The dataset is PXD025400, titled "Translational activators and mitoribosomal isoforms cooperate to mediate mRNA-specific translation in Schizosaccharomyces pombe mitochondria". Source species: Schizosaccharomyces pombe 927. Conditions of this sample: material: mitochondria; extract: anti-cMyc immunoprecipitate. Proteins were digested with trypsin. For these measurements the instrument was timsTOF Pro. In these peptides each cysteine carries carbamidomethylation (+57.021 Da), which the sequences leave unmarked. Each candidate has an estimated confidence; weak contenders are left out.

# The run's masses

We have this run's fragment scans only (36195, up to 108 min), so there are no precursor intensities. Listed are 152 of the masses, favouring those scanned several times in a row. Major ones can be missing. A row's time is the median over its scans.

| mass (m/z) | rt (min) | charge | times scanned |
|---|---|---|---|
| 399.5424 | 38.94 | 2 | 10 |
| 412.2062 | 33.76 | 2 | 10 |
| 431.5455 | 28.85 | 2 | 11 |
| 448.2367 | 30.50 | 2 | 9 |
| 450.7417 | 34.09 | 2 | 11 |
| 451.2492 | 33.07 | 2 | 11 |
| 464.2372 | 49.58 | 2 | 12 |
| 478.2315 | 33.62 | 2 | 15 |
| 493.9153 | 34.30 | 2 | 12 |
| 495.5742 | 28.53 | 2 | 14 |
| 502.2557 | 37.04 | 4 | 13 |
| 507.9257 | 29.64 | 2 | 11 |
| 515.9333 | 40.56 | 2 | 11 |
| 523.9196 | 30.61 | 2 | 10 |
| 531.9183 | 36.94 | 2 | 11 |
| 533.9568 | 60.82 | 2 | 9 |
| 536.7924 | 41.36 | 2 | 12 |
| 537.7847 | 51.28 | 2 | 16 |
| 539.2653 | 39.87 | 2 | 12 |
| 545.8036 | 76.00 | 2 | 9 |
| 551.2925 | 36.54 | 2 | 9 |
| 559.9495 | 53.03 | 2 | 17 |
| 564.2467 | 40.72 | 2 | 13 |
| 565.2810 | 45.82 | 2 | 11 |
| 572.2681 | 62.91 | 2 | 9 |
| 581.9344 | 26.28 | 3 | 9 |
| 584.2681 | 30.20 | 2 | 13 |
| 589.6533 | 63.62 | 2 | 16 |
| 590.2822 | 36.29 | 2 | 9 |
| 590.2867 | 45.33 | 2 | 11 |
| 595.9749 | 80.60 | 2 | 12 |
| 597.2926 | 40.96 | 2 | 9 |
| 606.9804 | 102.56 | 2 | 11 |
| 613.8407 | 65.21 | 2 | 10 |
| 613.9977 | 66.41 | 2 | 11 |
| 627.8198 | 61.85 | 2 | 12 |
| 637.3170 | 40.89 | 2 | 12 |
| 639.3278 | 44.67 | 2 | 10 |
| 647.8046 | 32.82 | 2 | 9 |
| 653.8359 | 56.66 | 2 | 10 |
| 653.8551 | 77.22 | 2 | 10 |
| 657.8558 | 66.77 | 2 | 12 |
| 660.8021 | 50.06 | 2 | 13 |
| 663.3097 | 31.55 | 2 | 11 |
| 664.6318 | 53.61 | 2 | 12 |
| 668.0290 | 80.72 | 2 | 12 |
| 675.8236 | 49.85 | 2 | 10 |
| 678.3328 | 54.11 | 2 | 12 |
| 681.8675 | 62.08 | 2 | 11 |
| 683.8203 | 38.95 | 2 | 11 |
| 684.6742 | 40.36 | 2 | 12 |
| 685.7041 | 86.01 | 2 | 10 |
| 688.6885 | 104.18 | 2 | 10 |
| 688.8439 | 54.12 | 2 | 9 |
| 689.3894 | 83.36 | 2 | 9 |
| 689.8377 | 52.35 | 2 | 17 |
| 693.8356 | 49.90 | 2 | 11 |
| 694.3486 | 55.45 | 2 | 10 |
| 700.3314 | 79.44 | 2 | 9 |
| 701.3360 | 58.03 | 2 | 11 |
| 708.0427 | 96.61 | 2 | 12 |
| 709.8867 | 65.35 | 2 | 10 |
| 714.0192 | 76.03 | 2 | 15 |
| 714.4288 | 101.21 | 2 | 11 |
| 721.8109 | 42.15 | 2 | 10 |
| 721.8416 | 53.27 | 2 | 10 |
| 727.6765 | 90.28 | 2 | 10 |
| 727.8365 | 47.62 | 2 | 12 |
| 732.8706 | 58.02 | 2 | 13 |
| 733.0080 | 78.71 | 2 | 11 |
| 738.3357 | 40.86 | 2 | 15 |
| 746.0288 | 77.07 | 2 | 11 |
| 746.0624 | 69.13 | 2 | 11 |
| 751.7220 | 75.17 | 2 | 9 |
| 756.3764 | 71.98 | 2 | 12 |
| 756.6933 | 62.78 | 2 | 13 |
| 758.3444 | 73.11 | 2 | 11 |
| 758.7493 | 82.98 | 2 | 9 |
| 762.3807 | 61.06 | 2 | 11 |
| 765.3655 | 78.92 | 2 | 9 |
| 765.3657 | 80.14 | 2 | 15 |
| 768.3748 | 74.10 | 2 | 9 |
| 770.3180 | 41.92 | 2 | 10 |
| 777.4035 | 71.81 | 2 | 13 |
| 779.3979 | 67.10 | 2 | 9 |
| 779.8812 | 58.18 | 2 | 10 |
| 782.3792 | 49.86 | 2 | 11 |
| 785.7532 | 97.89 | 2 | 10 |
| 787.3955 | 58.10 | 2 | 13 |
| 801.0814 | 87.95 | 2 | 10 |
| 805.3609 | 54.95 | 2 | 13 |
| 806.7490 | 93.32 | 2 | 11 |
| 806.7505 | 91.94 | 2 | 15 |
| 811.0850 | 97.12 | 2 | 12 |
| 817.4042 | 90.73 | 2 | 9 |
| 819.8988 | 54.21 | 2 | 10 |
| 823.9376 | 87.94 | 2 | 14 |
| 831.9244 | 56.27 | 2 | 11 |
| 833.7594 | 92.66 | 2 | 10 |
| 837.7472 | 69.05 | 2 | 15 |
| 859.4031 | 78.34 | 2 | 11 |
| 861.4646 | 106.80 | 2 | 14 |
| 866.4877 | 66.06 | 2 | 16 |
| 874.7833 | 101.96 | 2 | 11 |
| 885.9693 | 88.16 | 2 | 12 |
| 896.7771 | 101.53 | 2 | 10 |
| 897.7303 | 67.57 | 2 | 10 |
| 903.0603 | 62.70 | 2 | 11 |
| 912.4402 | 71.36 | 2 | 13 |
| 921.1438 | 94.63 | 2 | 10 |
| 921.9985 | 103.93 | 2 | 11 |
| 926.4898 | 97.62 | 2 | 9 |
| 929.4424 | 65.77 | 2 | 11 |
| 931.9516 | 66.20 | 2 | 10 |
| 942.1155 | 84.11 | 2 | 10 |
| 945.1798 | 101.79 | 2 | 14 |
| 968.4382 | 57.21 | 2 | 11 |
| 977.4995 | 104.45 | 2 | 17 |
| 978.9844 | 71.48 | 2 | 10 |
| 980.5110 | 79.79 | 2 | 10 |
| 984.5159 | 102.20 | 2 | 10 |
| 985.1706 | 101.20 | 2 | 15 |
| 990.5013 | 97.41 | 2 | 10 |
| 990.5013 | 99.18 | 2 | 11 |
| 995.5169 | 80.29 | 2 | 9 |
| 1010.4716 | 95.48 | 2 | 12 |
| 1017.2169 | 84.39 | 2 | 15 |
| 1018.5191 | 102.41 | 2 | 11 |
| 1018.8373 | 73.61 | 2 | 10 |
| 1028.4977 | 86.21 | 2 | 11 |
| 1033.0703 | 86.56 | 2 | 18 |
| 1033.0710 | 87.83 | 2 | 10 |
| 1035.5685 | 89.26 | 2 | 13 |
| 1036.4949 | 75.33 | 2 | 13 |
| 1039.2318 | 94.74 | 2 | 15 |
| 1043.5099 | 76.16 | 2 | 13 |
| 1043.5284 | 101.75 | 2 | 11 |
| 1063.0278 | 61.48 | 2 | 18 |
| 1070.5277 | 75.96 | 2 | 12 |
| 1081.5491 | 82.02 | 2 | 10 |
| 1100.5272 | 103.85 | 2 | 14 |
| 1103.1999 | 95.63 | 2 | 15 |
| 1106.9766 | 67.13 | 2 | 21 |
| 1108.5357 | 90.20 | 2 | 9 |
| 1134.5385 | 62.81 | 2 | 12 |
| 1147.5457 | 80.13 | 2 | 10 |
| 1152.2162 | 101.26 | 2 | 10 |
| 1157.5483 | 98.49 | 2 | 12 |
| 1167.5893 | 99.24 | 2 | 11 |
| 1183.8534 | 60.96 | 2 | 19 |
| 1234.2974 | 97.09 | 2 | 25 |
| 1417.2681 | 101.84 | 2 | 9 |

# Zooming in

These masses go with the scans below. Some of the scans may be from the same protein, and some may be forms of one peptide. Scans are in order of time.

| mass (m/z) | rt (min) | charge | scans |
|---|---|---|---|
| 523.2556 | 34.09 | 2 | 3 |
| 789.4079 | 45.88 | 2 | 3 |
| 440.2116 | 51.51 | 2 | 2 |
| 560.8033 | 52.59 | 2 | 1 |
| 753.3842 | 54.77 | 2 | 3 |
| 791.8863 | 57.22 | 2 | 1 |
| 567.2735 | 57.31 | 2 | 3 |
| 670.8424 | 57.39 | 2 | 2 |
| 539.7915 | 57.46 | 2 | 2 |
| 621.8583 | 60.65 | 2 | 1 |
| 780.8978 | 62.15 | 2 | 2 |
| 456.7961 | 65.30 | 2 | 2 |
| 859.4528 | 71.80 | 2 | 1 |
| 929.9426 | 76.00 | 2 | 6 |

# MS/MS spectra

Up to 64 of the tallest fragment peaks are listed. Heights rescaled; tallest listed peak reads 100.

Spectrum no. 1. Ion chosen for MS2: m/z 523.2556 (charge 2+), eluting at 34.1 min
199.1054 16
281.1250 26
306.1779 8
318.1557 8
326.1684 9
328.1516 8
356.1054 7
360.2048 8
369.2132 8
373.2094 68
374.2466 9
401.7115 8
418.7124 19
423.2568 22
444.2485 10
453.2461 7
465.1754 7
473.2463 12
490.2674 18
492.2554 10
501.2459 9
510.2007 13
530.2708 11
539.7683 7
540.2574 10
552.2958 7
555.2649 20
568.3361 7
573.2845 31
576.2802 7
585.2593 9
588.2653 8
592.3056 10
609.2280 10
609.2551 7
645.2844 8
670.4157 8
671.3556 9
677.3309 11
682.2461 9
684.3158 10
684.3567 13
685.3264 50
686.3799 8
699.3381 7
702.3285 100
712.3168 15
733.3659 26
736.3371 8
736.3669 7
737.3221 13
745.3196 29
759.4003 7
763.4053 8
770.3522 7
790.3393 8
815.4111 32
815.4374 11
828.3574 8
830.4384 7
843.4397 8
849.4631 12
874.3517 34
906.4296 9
Likeliest peptide: ETLEEAPEK [firm, 99%]
Protein: Uncharacterized protein C4F10.17 (SPAC4F10.17, O36029)
Peak annotations: 702.3285 [y6] | 373.2094 [y3] | 815.4111 [y7] | 573.2845 [y5] | 444.2485 [y4] | 684.3158 [y6-H2O] | 326.1684 [b3-H2O] | 770.3522 [b7]

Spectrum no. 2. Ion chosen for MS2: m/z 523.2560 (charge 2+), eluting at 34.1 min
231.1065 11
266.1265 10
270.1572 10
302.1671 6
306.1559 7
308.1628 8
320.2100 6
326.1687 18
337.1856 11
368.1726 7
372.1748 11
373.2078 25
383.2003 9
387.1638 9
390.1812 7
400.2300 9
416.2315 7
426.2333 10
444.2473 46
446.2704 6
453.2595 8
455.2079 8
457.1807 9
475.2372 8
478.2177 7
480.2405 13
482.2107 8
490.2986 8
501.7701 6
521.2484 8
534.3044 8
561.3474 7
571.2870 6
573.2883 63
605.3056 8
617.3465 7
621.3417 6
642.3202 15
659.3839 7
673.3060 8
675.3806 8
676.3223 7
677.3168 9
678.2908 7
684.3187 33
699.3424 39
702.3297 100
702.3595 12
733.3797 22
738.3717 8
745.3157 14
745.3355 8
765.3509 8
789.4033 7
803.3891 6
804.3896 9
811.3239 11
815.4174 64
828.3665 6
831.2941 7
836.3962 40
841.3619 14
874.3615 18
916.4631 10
Same precursor as scan 1 and at about the same time. Shared peaks include scan 1's y3, y4, y5, y6 and y7.
Likeliest peptide: ETLEEAPEK [firm, 99%]
Protein: Uncharacterized protein C4F10.17 (SPAC4F10.17, O36029)
Peak annotations: 702.3297 [y6] | 815.4174 [y7] | 573.2883 [y5] | 444.2473 [y4] | 684.3187 [y6-H2O] | 373.2078 [y3] | 326.1687 [b3-H2O] | 372.1748 [int. LEE] | 426.2333 [y4-H2O] | 916.4631 [y8] | 673.3060 [b6] | 455.2079 [b4-H2O]

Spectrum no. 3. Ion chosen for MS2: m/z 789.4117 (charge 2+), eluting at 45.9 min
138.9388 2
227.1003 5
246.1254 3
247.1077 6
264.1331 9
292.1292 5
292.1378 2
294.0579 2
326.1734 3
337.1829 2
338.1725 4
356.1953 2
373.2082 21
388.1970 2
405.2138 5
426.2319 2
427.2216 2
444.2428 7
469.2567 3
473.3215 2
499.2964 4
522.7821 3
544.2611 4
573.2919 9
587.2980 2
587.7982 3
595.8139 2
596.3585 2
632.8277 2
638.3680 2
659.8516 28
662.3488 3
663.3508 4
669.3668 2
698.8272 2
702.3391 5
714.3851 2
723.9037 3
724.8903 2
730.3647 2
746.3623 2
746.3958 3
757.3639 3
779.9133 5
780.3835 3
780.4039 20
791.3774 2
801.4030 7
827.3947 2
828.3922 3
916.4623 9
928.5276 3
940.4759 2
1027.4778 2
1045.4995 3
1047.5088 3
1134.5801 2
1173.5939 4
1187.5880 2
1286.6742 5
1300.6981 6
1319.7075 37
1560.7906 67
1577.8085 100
Compared with scan 2, this peptide measures about 532.31 Da heavier. Recurring here: scan 2's y3, y4, y5, y6 and y8.
Likeliest peptide: QYIKETLEEAPEK [firm, 99%]
Protein: Uncharacterized protein C4F10.17 (SPAC4F10.17, O36029)
Peak annotations: 1577.8085 [precursor] | 373.2082 [y3] | 780.4039 [precursor-H2O(2+)] | 916.4623 [y8] | 264.1331 [a2] | 573.2919 [y5] | 444.2428 [y4] | 405.2138 [b3] | 702.3391 [y6] | 292.1292 [b2] | 1286.6742 [y11] | 1173.5939 [y10] | 662.3488 [b5] | 1045.4995 [y9] | 1027.4778 [y9-H2O] | 426.2319 [y4-H2O] | 1187.5880 [b10-H2O] | 587.2980 [y10(2+)] | 1134.5801 [b9] | 427.2216 [y4-NH3] | 746.3623 [b6-NH3]

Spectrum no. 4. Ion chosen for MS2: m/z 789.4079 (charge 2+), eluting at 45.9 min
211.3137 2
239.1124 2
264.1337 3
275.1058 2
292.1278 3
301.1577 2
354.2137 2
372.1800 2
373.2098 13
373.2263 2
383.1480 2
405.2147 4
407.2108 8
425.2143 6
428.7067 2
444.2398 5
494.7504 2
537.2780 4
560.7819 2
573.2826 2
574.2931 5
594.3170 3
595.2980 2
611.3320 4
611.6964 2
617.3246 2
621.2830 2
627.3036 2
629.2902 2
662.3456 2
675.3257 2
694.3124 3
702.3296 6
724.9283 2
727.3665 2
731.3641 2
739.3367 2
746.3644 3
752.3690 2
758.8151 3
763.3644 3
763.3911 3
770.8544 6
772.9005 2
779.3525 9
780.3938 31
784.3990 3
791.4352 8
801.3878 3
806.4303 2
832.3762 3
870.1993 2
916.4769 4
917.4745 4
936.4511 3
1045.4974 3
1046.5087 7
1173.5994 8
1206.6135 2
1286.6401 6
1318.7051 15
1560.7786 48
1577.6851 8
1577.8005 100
The same precursor as scan 3 and at about the same time. Shared peaks include that scan's b5, y3, y4, y5, y6, y8, y9 and y10.
Likeliest peptide: QYIKETLEEAPEK [firm, 99%]
Protein: Uncharacterized protein C4F10.17 (SPAC4F10.17, O36029)
Peak annotations: 1577.8005 [precursor] | 780.3938 [precursor-H2O(2+)] | 373.2098 [y3] | 1173.5994 [y10] | 702.3296 [y6] | 444.2398 [y4] | 405.2147 [b3] | 917.4745 [y8 iso1] | 916.4769 [y8] | 1045.4974 [y9] | 763.3911 [b6] | 264.1337 [a2] | 746.3644 [b6-NH3] | 292.1278 [b2] | 494.7504 [b8-NH3(2+)] | 662.3456 [b5] | 275.1058 [b2-NH3] | 573.2826 [y5]

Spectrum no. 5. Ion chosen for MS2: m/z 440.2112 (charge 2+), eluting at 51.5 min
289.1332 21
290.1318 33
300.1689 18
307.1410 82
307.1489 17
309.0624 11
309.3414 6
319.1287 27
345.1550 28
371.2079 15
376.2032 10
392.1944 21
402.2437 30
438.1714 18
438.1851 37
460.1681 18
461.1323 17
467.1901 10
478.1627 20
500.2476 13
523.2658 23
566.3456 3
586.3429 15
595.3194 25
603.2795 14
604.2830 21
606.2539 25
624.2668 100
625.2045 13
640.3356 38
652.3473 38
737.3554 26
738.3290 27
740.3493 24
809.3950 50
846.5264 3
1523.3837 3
Likeliest peptide: AAIWMCK [firm, 99%]
Protein: 5-demethoxyubiquinone hydroxylase, mitochondrial (coq7, O74826)
Peak annotations: 624.2668 [y4] | 307.1410 [y2] | 438.1851 [y3] | 737.3554 [y5] | 606.2539 [y4-H2O] | 289.1332 [y2-H2O] | 371.2079 [int. AIW]

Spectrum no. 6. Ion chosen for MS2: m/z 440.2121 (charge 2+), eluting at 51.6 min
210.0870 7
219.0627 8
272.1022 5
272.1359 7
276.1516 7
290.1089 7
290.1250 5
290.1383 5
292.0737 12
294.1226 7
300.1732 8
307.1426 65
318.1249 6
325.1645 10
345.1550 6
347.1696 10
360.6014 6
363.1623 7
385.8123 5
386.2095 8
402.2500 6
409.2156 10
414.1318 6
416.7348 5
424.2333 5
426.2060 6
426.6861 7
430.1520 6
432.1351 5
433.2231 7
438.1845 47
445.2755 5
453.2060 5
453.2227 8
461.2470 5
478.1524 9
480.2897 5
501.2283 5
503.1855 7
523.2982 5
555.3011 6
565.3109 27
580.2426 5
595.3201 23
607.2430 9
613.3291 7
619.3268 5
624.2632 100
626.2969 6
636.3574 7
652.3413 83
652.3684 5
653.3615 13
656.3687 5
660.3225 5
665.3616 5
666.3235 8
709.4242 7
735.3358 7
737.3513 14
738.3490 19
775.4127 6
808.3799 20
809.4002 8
The same precursor as scan 5 and at about the same time. The peaks in common include that scan's y2, y3, y4 and y5.
Likeliest peptide: AAIWMCK [firm, 99%]
Protein: 5-demethoxyubiquinone hydroxylase, mitochondrial (coq7, O74826)
Peak annotations: 624.2632 [y4] | 307.1426 [y2] | 438.1845 [y3] | 808.3799 [y6] | 737.3513 [y5] | 607.2430 [y4-NH3] | 424.2333 [b4-H2O]

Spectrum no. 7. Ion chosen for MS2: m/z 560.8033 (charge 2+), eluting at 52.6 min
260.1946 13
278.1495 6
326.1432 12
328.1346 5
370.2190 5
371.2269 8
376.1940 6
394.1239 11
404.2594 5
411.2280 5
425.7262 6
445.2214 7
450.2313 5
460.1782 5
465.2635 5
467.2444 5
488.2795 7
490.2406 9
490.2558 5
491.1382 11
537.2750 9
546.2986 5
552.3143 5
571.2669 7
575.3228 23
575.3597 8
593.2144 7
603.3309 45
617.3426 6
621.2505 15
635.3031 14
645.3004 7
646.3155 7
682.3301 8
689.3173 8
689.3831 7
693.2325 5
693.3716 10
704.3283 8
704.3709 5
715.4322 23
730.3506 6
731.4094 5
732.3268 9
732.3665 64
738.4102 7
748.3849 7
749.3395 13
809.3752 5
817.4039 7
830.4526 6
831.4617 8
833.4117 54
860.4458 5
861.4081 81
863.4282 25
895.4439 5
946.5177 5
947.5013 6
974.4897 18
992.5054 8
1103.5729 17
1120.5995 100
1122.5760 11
Likeliest peptide: ARDFIEEIK [fair, 75%]; or other [speculative, 25%]
Protein: Endoplasmic reticulum vesicle protein 25 (erv25, O13946), if the peptide is right
Peak annotations: 1120.5995 [precursor] | 861.4081 [b7] | 732.3665 [b6] | 833.4117 [a7] | 603.3309 [b5] | 974.4897 [b8] | 260.1946 [y2] | 326.1432 [b3-NH3] | 490.2406 [b4] | 371.2269 [y3-H2O] | 704.3709 [a6]

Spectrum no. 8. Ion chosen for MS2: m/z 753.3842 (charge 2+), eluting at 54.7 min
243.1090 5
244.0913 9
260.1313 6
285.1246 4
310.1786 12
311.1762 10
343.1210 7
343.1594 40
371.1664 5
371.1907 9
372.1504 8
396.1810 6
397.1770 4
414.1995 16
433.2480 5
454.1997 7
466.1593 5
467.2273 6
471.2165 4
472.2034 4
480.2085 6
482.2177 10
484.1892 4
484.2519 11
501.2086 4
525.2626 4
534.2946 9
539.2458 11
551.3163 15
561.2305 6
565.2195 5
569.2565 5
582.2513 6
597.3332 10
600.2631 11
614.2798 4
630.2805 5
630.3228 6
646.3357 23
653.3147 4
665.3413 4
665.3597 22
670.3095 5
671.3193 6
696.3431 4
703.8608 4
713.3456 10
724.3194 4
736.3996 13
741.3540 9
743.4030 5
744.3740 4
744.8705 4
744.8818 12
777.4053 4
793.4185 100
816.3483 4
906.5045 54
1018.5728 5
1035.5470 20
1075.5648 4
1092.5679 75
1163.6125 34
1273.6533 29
Likeliest peptide: VDQAGELGANQIYK [firm, 99%]
Protein: 5-demethoxyubiquinone hydroxylase, mitochondrial (coq7, O74826)
Peak annotations: 793.4185 [y7] | 1092.5679 [y10] | 906.5045 [y8] | 343.1594 [b3] | 1163.6125 [y11] | 1273.6533 [y12-H2O] | 646.3357 [y12(2+)] | 665.3597 [y5] | 1035.5470 [y9] | 414.1995 [b4] | 551.3163 [y4] | 736.3996 [y6] | 310.1786 [y2] | 600.2631 [b6] | 713.3456 [b7] | 371.1907 [int. AGEL] | 244.0913 [int. DQ] | 534.2946 [y4-NH3] | 372.1504 [int. DQAG] | 454.1997 [b5-NH3] | 582.2513 [b6-H2O] | 396.1810 [b4-H2O] | 371.1664 [int. GANQ] | 243.1090 [int. NQ] | 744.8705 [precursor-NH3(2+)] | 397.1770 [b4-NH3] | 471.2165 [b5] | 744.3740 [precursor-H2O(2+)] | 703.8608 [y13(2+)]

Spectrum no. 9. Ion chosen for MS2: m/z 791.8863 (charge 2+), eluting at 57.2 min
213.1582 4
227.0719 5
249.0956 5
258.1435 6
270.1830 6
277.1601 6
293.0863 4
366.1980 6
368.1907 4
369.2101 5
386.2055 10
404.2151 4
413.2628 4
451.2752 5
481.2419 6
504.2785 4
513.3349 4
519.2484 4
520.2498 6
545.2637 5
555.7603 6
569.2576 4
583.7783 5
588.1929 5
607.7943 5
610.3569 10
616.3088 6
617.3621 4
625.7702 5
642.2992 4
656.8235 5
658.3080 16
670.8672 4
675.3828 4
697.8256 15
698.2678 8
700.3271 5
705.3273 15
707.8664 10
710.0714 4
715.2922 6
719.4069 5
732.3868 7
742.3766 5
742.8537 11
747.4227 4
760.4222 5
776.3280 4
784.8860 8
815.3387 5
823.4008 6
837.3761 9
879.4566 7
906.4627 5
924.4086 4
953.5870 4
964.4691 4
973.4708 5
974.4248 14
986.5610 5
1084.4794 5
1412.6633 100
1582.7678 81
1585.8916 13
Likeliest peptide: VAPTIQHMWDQEK [firm, 99%]
Protein: 5-demethoxyubiquinone hydroxylase, mitochondrial (coq7, O74826)
Peak annotations: 1412.6633 [y11] | 1582.7678 [precursor] | 658.3080 [y10(2+)] | 705.3273 [y5] | 697.8256 [y11-H2O(2+)] | 610.3569 [b6] | 386.2055 [y3-H2O] | 258.1435 [y2-H2O] | 369.2101 [b4] | 607.7943 [y9(2+)] | 747.4227 [b7] | 519.2484 [y4] | 404.2151 [y3]

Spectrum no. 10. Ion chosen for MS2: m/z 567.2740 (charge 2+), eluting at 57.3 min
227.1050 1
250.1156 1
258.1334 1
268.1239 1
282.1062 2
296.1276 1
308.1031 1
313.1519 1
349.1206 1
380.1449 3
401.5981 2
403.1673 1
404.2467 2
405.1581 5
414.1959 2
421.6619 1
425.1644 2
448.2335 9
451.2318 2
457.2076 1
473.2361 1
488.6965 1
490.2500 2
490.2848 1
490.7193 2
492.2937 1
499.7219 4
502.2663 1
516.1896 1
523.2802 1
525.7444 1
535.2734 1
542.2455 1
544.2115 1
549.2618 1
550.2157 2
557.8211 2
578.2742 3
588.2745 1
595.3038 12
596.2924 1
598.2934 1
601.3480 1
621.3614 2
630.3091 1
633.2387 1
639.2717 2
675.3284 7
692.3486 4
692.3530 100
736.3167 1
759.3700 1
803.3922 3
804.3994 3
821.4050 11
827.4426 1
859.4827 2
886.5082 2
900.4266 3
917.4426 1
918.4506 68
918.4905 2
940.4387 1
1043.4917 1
Likeliest peptide: TNPEPFCLR [firm, 99%]
Protein: Endoplasmic reticulum vesicle protein 25 (erv25, O13946)
Peak annotations: 692.3530 [y5] | 918.4506 [y7] | 595.3038 [y4] | 821.4050 [y6] | 448.2335 [y3] | 675.3284 [y5-NH3] | 405.1581 [int. PFC] | 578.2742 [y4-NH3] | 803.3922 [y6-H2O] | 425.1644 [b4-NH3] | 296.1276 [b3-NH3] | 313.1519 [b3] | 227.1050 [int. PE]

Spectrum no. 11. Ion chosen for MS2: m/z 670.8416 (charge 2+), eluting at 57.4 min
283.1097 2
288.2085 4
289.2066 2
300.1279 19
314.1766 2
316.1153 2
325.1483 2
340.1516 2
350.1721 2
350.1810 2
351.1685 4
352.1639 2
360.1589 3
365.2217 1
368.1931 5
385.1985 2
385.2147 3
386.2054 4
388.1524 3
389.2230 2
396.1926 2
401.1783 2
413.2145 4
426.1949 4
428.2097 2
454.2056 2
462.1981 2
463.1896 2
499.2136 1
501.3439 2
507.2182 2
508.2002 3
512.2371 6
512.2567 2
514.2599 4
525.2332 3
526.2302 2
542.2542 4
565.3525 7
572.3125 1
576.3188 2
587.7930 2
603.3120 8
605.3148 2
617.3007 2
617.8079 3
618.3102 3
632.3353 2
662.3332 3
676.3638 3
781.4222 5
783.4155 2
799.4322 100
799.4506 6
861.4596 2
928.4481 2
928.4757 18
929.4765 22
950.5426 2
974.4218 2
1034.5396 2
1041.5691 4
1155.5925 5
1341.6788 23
Likeliest peptide: ANNLEPVEADIR [firm, 99%]
Protein: Endoplasmic reticulum vesicle protein 25 (erv25, O13946)
Peak annotations: 799.4322 [y7] | 300.1279 [b3] | 928.4757 [y8] | 603.3120 [y5] | 512.2371 [int. PVEAD] | 1155.5925 [y10] | 781.4222 [y7-H2O] | 386.2054 [y3-NH3] | 514.2599 [a5] | 542.2542 [b5] | 413.2145 [b4] | 1041.5691 [y9] | 288.2085 [y2] | 385.2147 [y3-H2O] | 525.2332 [b5-NH3] | 662.3332 [precursor-NH3(2+)] | 396.1926 [b4-NH3] | 316.1153 [int. EAD]

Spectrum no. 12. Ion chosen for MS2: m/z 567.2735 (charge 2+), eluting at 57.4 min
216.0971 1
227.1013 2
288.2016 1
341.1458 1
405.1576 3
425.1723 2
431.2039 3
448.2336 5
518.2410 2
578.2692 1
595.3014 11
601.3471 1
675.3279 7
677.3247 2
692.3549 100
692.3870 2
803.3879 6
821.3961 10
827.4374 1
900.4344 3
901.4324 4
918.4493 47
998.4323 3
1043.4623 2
The same precursor as scan 10 and at about the same time. Recurring here: scan 10's y3, y4, y5, y6 and y7.
Likeliest peptide: TNPEPFCLR [firm, 99%]
Protein: Endoplasmic reticulum vesicle protein 25 (erv25, O13946)
Peak annotations: 692.3549 [y5] | 918.4493 [y7] | 595.3014 [y4] | 821.3961 [y6] | 675.3279 [y5-NH3] | 803.3879 [y6-H2O] | 448.2336 [y3] | 901.4324 [y7-H2O iso1] | 900.4344 [y7-H2O] | 431.2039 [y3-NH3] | 405.1576 [int. PFC] | 518.2410 [int. PFCL] | 227.1013 [int. PE] | 578.2692 [y4-NH3] | 288.2016 [y2] | 341.1458 [int. NPE] | 216.0971 [b2]

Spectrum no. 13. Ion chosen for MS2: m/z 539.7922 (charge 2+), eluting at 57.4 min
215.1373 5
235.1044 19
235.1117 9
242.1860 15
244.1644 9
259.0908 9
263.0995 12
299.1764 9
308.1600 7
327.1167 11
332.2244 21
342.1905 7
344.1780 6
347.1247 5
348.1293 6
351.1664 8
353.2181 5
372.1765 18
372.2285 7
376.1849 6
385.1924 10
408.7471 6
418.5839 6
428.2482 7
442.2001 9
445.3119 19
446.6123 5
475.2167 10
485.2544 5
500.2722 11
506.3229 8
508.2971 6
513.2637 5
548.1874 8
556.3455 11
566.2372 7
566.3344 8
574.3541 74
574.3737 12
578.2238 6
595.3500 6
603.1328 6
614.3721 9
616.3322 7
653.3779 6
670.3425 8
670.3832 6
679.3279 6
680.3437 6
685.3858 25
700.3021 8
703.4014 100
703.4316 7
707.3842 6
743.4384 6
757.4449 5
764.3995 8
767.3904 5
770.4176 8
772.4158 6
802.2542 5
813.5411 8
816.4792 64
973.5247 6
Likeliest peptide: DFIEEIKGK [firm, 99%]
Protein: Endoplasmic reticulum vesicle protein 25 (erv25, O13946)
Peak annotations: 703.4014 [y6] | 574.3541 [y5] | 816.4792 [y7] | 685.3858 [y6-H2O] | 332.2244 [y3] | 445.3119 [y4] | 235.1044 [a2] | 372.1765 [int. IEE] | 242.1860 [int. IK] | 263.0995 [b2] | 500.2722 [int. EEIK] | 556.3455 [y5-H2O] | 259.0908 [int. EE] | 428.2482 [int. EIKG] | 376.1849 [b3] | 408.7471 [y7(2+)]

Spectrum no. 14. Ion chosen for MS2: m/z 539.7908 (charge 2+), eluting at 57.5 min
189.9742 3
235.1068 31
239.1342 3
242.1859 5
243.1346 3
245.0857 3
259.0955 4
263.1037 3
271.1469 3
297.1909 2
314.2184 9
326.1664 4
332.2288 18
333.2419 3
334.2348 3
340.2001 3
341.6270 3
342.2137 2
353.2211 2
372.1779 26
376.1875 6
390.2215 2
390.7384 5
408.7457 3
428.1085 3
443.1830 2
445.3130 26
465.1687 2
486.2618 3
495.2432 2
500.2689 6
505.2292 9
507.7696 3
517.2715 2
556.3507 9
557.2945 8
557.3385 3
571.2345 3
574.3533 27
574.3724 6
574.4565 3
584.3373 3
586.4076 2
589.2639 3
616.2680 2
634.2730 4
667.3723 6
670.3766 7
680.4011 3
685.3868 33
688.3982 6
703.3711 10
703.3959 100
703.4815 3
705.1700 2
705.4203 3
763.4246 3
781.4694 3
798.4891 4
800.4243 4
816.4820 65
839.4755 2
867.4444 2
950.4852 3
The same precursor as scan 13 and at about the same time. The peaks in common include that scan's b2, b3, y3, y4, y5, y6, y7 and y7(2+).
Likeliest peptide: DFIEEIKGK [firm, 99%]
Protein: Endoplasmic reticulum vesicle protein 25 (erv25, O13946)
Peak annotations: 703.3959 [y6] | 816.4820 [y7] | 685.3868 [y6-H2O] | 235.1068 [a2] | 574.3533 [y5] | 372.1779 [int. IEE] | 445.3130 [y4] | 332.2288 [y3] | 314.2184 [y3-H2O] | 556.3507 [y5-H2O] | 505.2292 [b4] | 376.1875 [b3] | 500.2689 [int. EEIK] | 242.1859 [int. IK] | 634.2730 [b5] | 408.7457 [y7(2+)] | 243.1346 [int. IE] | 263.1037 [b2] | 616.2680 [b5-H2O]

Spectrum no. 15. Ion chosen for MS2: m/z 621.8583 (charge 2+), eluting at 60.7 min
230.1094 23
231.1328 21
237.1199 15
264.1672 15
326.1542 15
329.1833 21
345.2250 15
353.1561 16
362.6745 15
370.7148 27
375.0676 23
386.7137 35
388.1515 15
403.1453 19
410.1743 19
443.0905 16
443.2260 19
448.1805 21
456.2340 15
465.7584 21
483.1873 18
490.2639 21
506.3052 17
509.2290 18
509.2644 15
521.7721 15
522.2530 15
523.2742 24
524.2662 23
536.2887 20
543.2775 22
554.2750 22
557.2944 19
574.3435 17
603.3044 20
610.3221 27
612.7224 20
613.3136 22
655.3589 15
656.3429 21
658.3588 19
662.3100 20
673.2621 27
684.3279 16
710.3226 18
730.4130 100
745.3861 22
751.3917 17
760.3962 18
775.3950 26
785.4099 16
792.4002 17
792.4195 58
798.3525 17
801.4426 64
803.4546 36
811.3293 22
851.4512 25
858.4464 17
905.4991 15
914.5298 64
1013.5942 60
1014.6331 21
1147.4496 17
Likeliest peptide: TQVLALENNIK [good, 90%]
Protein: 3-isopropylmalate dehydratase (leu2, O14289)
Peak annotations: 730.4130 [y6] | 914.5298 [y8] | 801.4426 [y7] | 1013.5942 [y9] | 851.4512 [b8-H2O] | 230.1094 [b2] | 329.1833 [b3]

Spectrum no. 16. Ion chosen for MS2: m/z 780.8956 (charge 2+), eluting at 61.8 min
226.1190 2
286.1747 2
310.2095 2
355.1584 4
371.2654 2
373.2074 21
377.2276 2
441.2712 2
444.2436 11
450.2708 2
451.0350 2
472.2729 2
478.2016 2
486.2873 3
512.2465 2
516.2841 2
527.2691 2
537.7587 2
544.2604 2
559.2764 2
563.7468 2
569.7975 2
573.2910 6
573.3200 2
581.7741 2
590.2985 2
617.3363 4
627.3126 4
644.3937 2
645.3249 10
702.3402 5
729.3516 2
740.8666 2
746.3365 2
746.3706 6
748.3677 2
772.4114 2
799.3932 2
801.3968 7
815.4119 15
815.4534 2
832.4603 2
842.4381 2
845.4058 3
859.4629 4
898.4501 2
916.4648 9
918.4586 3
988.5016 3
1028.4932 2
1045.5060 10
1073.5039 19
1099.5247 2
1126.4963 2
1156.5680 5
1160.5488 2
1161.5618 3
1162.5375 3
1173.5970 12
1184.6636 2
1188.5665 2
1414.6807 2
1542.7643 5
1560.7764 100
Against scan 4, the neutral mass is about 17.02 Da lighter. The peaks in common include scan 4's y3, y4, y5, y6, y8, y9 and y10. Moved by the same mass: scan 4's b5 to 645.3249, b6 to 746.3706.
Likeliest peptide: (-17.03)-QYIKETLEEAPEK [firm, 99%]
Protein: Uncharacterized protein C4F10.17 (SPAC4F10.17, O36029)
Peak annotations: 1560.7764 [precursor] | 373.2074 [y3] | 815.4119 [y7] | 1173.5970 [y10] | 444.2436 [y4] | 645.3249 [b5] | 1045.5060 [y9] | 916.4648 [y8] | 573.2910 [y5] | 746.3706 [b6] | 1156.5680 [y10-NH3] | 702.3402 [y6] | 627.3126 [b5-H2O] | 859.4629 [b7] | 988.5016 [b8] | 898.4501 [y8-H2O] | 729.3516 [b6-NH3] | 1414.6807 [b12] | 516.2841 [b4] | 1028.4932 [y9-NH3] | 1188.5665 [b10] | 1099.5247 [b9-H2O] | 559.2764 [b9(2+)] | 842.4381 [b7-NH3]

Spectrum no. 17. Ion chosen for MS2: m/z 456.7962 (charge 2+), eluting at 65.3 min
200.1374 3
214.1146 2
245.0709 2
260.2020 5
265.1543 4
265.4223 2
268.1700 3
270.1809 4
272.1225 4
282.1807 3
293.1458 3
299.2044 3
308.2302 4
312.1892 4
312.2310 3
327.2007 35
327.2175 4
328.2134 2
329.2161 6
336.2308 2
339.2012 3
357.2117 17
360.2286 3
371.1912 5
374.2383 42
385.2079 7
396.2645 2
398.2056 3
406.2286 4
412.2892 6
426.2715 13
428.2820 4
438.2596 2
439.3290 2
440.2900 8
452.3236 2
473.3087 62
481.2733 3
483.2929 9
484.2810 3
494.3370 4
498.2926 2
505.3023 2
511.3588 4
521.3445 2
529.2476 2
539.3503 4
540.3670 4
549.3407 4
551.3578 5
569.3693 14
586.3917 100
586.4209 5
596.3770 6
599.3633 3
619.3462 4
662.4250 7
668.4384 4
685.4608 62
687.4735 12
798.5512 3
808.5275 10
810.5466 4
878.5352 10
Likeliest peptide: NLVIVNLK [firm, 99%]
Protein: Endoplasmic reticulum vesicle protein 25 (erv25, O13946)
Peak annotations: 586.3917 [y5] | 685.4608 [y6] | 473.3087 [y4] | 374.2383 [y3] | 327.2007 [b3] | 357.2117 [y3-NH3] | 569.3693 [y5-NH3] | 426.2715 [int. VIVN] | 440.2900 [b4] | 412.2892 [a4] | 260.2020 [y2] | 668.4384 [y6-NH3] | 511.3588 [a5] | 539.3503 [b5] | 200.1374 [a2] | 312.2310 [int. VIV] | 798.5512 [y7] | 299.2044 [a3] | 521.3445 [b5-H2O]

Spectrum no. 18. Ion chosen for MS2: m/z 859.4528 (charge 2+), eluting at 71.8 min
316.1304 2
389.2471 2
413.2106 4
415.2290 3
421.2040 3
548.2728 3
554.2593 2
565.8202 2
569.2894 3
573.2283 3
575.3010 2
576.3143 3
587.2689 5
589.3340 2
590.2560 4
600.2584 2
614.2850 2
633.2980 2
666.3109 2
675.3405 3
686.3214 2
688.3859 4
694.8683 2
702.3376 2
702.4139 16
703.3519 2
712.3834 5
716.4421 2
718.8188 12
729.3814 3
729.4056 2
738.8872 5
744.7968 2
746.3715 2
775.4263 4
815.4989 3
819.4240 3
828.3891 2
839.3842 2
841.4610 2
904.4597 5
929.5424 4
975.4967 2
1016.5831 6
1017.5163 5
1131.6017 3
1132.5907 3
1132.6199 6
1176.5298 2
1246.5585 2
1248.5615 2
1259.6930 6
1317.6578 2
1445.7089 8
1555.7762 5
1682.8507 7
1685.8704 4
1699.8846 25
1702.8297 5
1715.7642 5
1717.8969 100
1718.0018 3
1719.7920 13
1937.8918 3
Likeliest peptide: ELSEKDSNILDSVIR [firm, 99%]
Protein: 5-demethoxyubiquinone hydroxylase, mitochondrial (coq7, O74826)
Peak annotations: 1717.8969 [precursor] | 702.4139 [y6] | 1259.6930 [y11] | 1016.5831 [y9] | 929.5424 [y8] | 729.3814 [y13-H2O(2+)] | 815.4989 [y7] | 1131.6017 [y10] | 569.2894 [b5-H2O] | 666.3109 [b12(2+)] | 694.8683 [y12(2+)] | 614.2850 [b11-NH3(2+)] | 589.3340 [y5] | 702.3376 [b6]

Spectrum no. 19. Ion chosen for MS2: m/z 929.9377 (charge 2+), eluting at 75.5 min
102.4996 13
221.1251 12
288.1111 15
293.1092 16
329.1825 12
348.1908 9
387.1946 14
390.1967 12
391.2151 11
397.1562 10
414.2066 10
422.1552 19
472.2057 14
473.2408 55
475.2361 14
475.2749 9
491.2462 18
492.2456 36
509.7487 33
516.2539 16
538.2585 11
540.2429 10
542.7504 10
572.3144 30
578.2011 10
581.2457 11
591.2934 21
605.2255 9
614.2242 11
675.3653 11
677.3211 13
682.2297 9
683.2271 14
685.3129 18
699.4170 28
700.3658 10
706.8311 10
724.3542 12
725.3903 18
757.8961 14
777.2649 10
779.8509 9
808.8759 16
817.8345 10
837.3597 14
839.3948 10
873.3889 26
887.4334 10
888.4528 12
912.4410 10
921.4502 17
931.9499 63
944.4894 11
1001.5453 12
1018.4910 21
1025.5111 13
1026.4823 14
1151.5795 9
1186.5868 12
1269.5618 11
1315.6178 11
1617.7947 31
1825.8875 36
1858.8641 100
Likeliest peptide: LEFTVGADADDYSSLQK [good, 90%]
Protein: Endoplasmic reticulum vesicle protein 25 (erv25, O13946)
Peak annotations: 1858.8641 [precursor] | 473.2408 [b4-H2O] | 572.3144 [b5-H2O] | 873.3889 [y16(2+)] | 491.2462 [b4] | 725.3903 [y6] | 808.8759 [y15(2+)] | 1026.4823 [y9] | 390.1967 [b3] | 1269.5618 [y12] | 700.3658 [b7-H2O]

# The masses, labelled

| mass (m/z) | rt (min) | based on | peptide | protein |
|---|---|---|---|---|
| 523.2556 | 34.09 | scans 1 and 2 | ETLEEAPEK | SPAC4F10.17 |
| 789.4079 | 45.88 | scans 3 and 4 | QYIKETLEEAPEK | SPAC4F10.17 |
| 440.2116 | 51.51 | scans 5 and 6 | AAIWMCK | coq7 |
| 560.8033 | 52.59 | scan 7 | ARDFIEEIK (uncertain) | erv25, if the peptide is right |
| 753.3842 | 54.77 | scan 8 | VDQAGELGANQIYK | coq7 |
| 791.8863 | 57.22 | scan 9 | VAPTIQHMWDQEK | coq7 |
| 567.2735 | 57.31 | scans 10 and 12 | TNPEPFCLR | erv25 |
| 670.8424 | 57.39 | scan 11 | ANNLEPVEADIR | erv25 |
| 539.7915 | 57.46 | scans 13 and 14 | DFIEEIKGK | erv25 |
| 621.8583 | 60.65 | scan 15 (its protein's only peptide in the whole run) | TQVLALENNIK | leu2 (rests on one peptide) |
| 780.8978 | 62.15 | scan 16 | (-17.03)-QYIKETLEEAPEK | SPAC4F10.17 |
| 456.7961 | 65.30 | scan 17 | NLVIVNLK | erv25 |
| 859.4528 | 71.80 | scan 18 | ELSEKDSNILDSVIR | coq7 |
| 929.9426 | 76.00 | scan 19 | LEFTVGADADDYSSLQK | erv25 |

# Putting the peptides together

- Scans 1, 2, 3, 4 and 16: 2 peptides of Uncharacterized protein C4F10.17 (SPAC4F10.17, O36029). These scans cover residues 24-36 of its 123 residues.
- Scans 5, 6, 8, 9 and 18: 4 peptides of 5-demethoxyubiquinone hydroxylase, mitochondrial (coq7, O74826). These scans cover residues 34-62, 75-87 and 208-214 of its 216 residues.
- Scans 10, 11, 12, 13, 14, 17 and 19: 5 peptides of Endoplasmic reticulum vesicle protein 25 (erv25, O13946). These scans cover residues 30-38, 45-52, 121-149 and 153-161 of its 216 residues. Scan 7 may belong here too.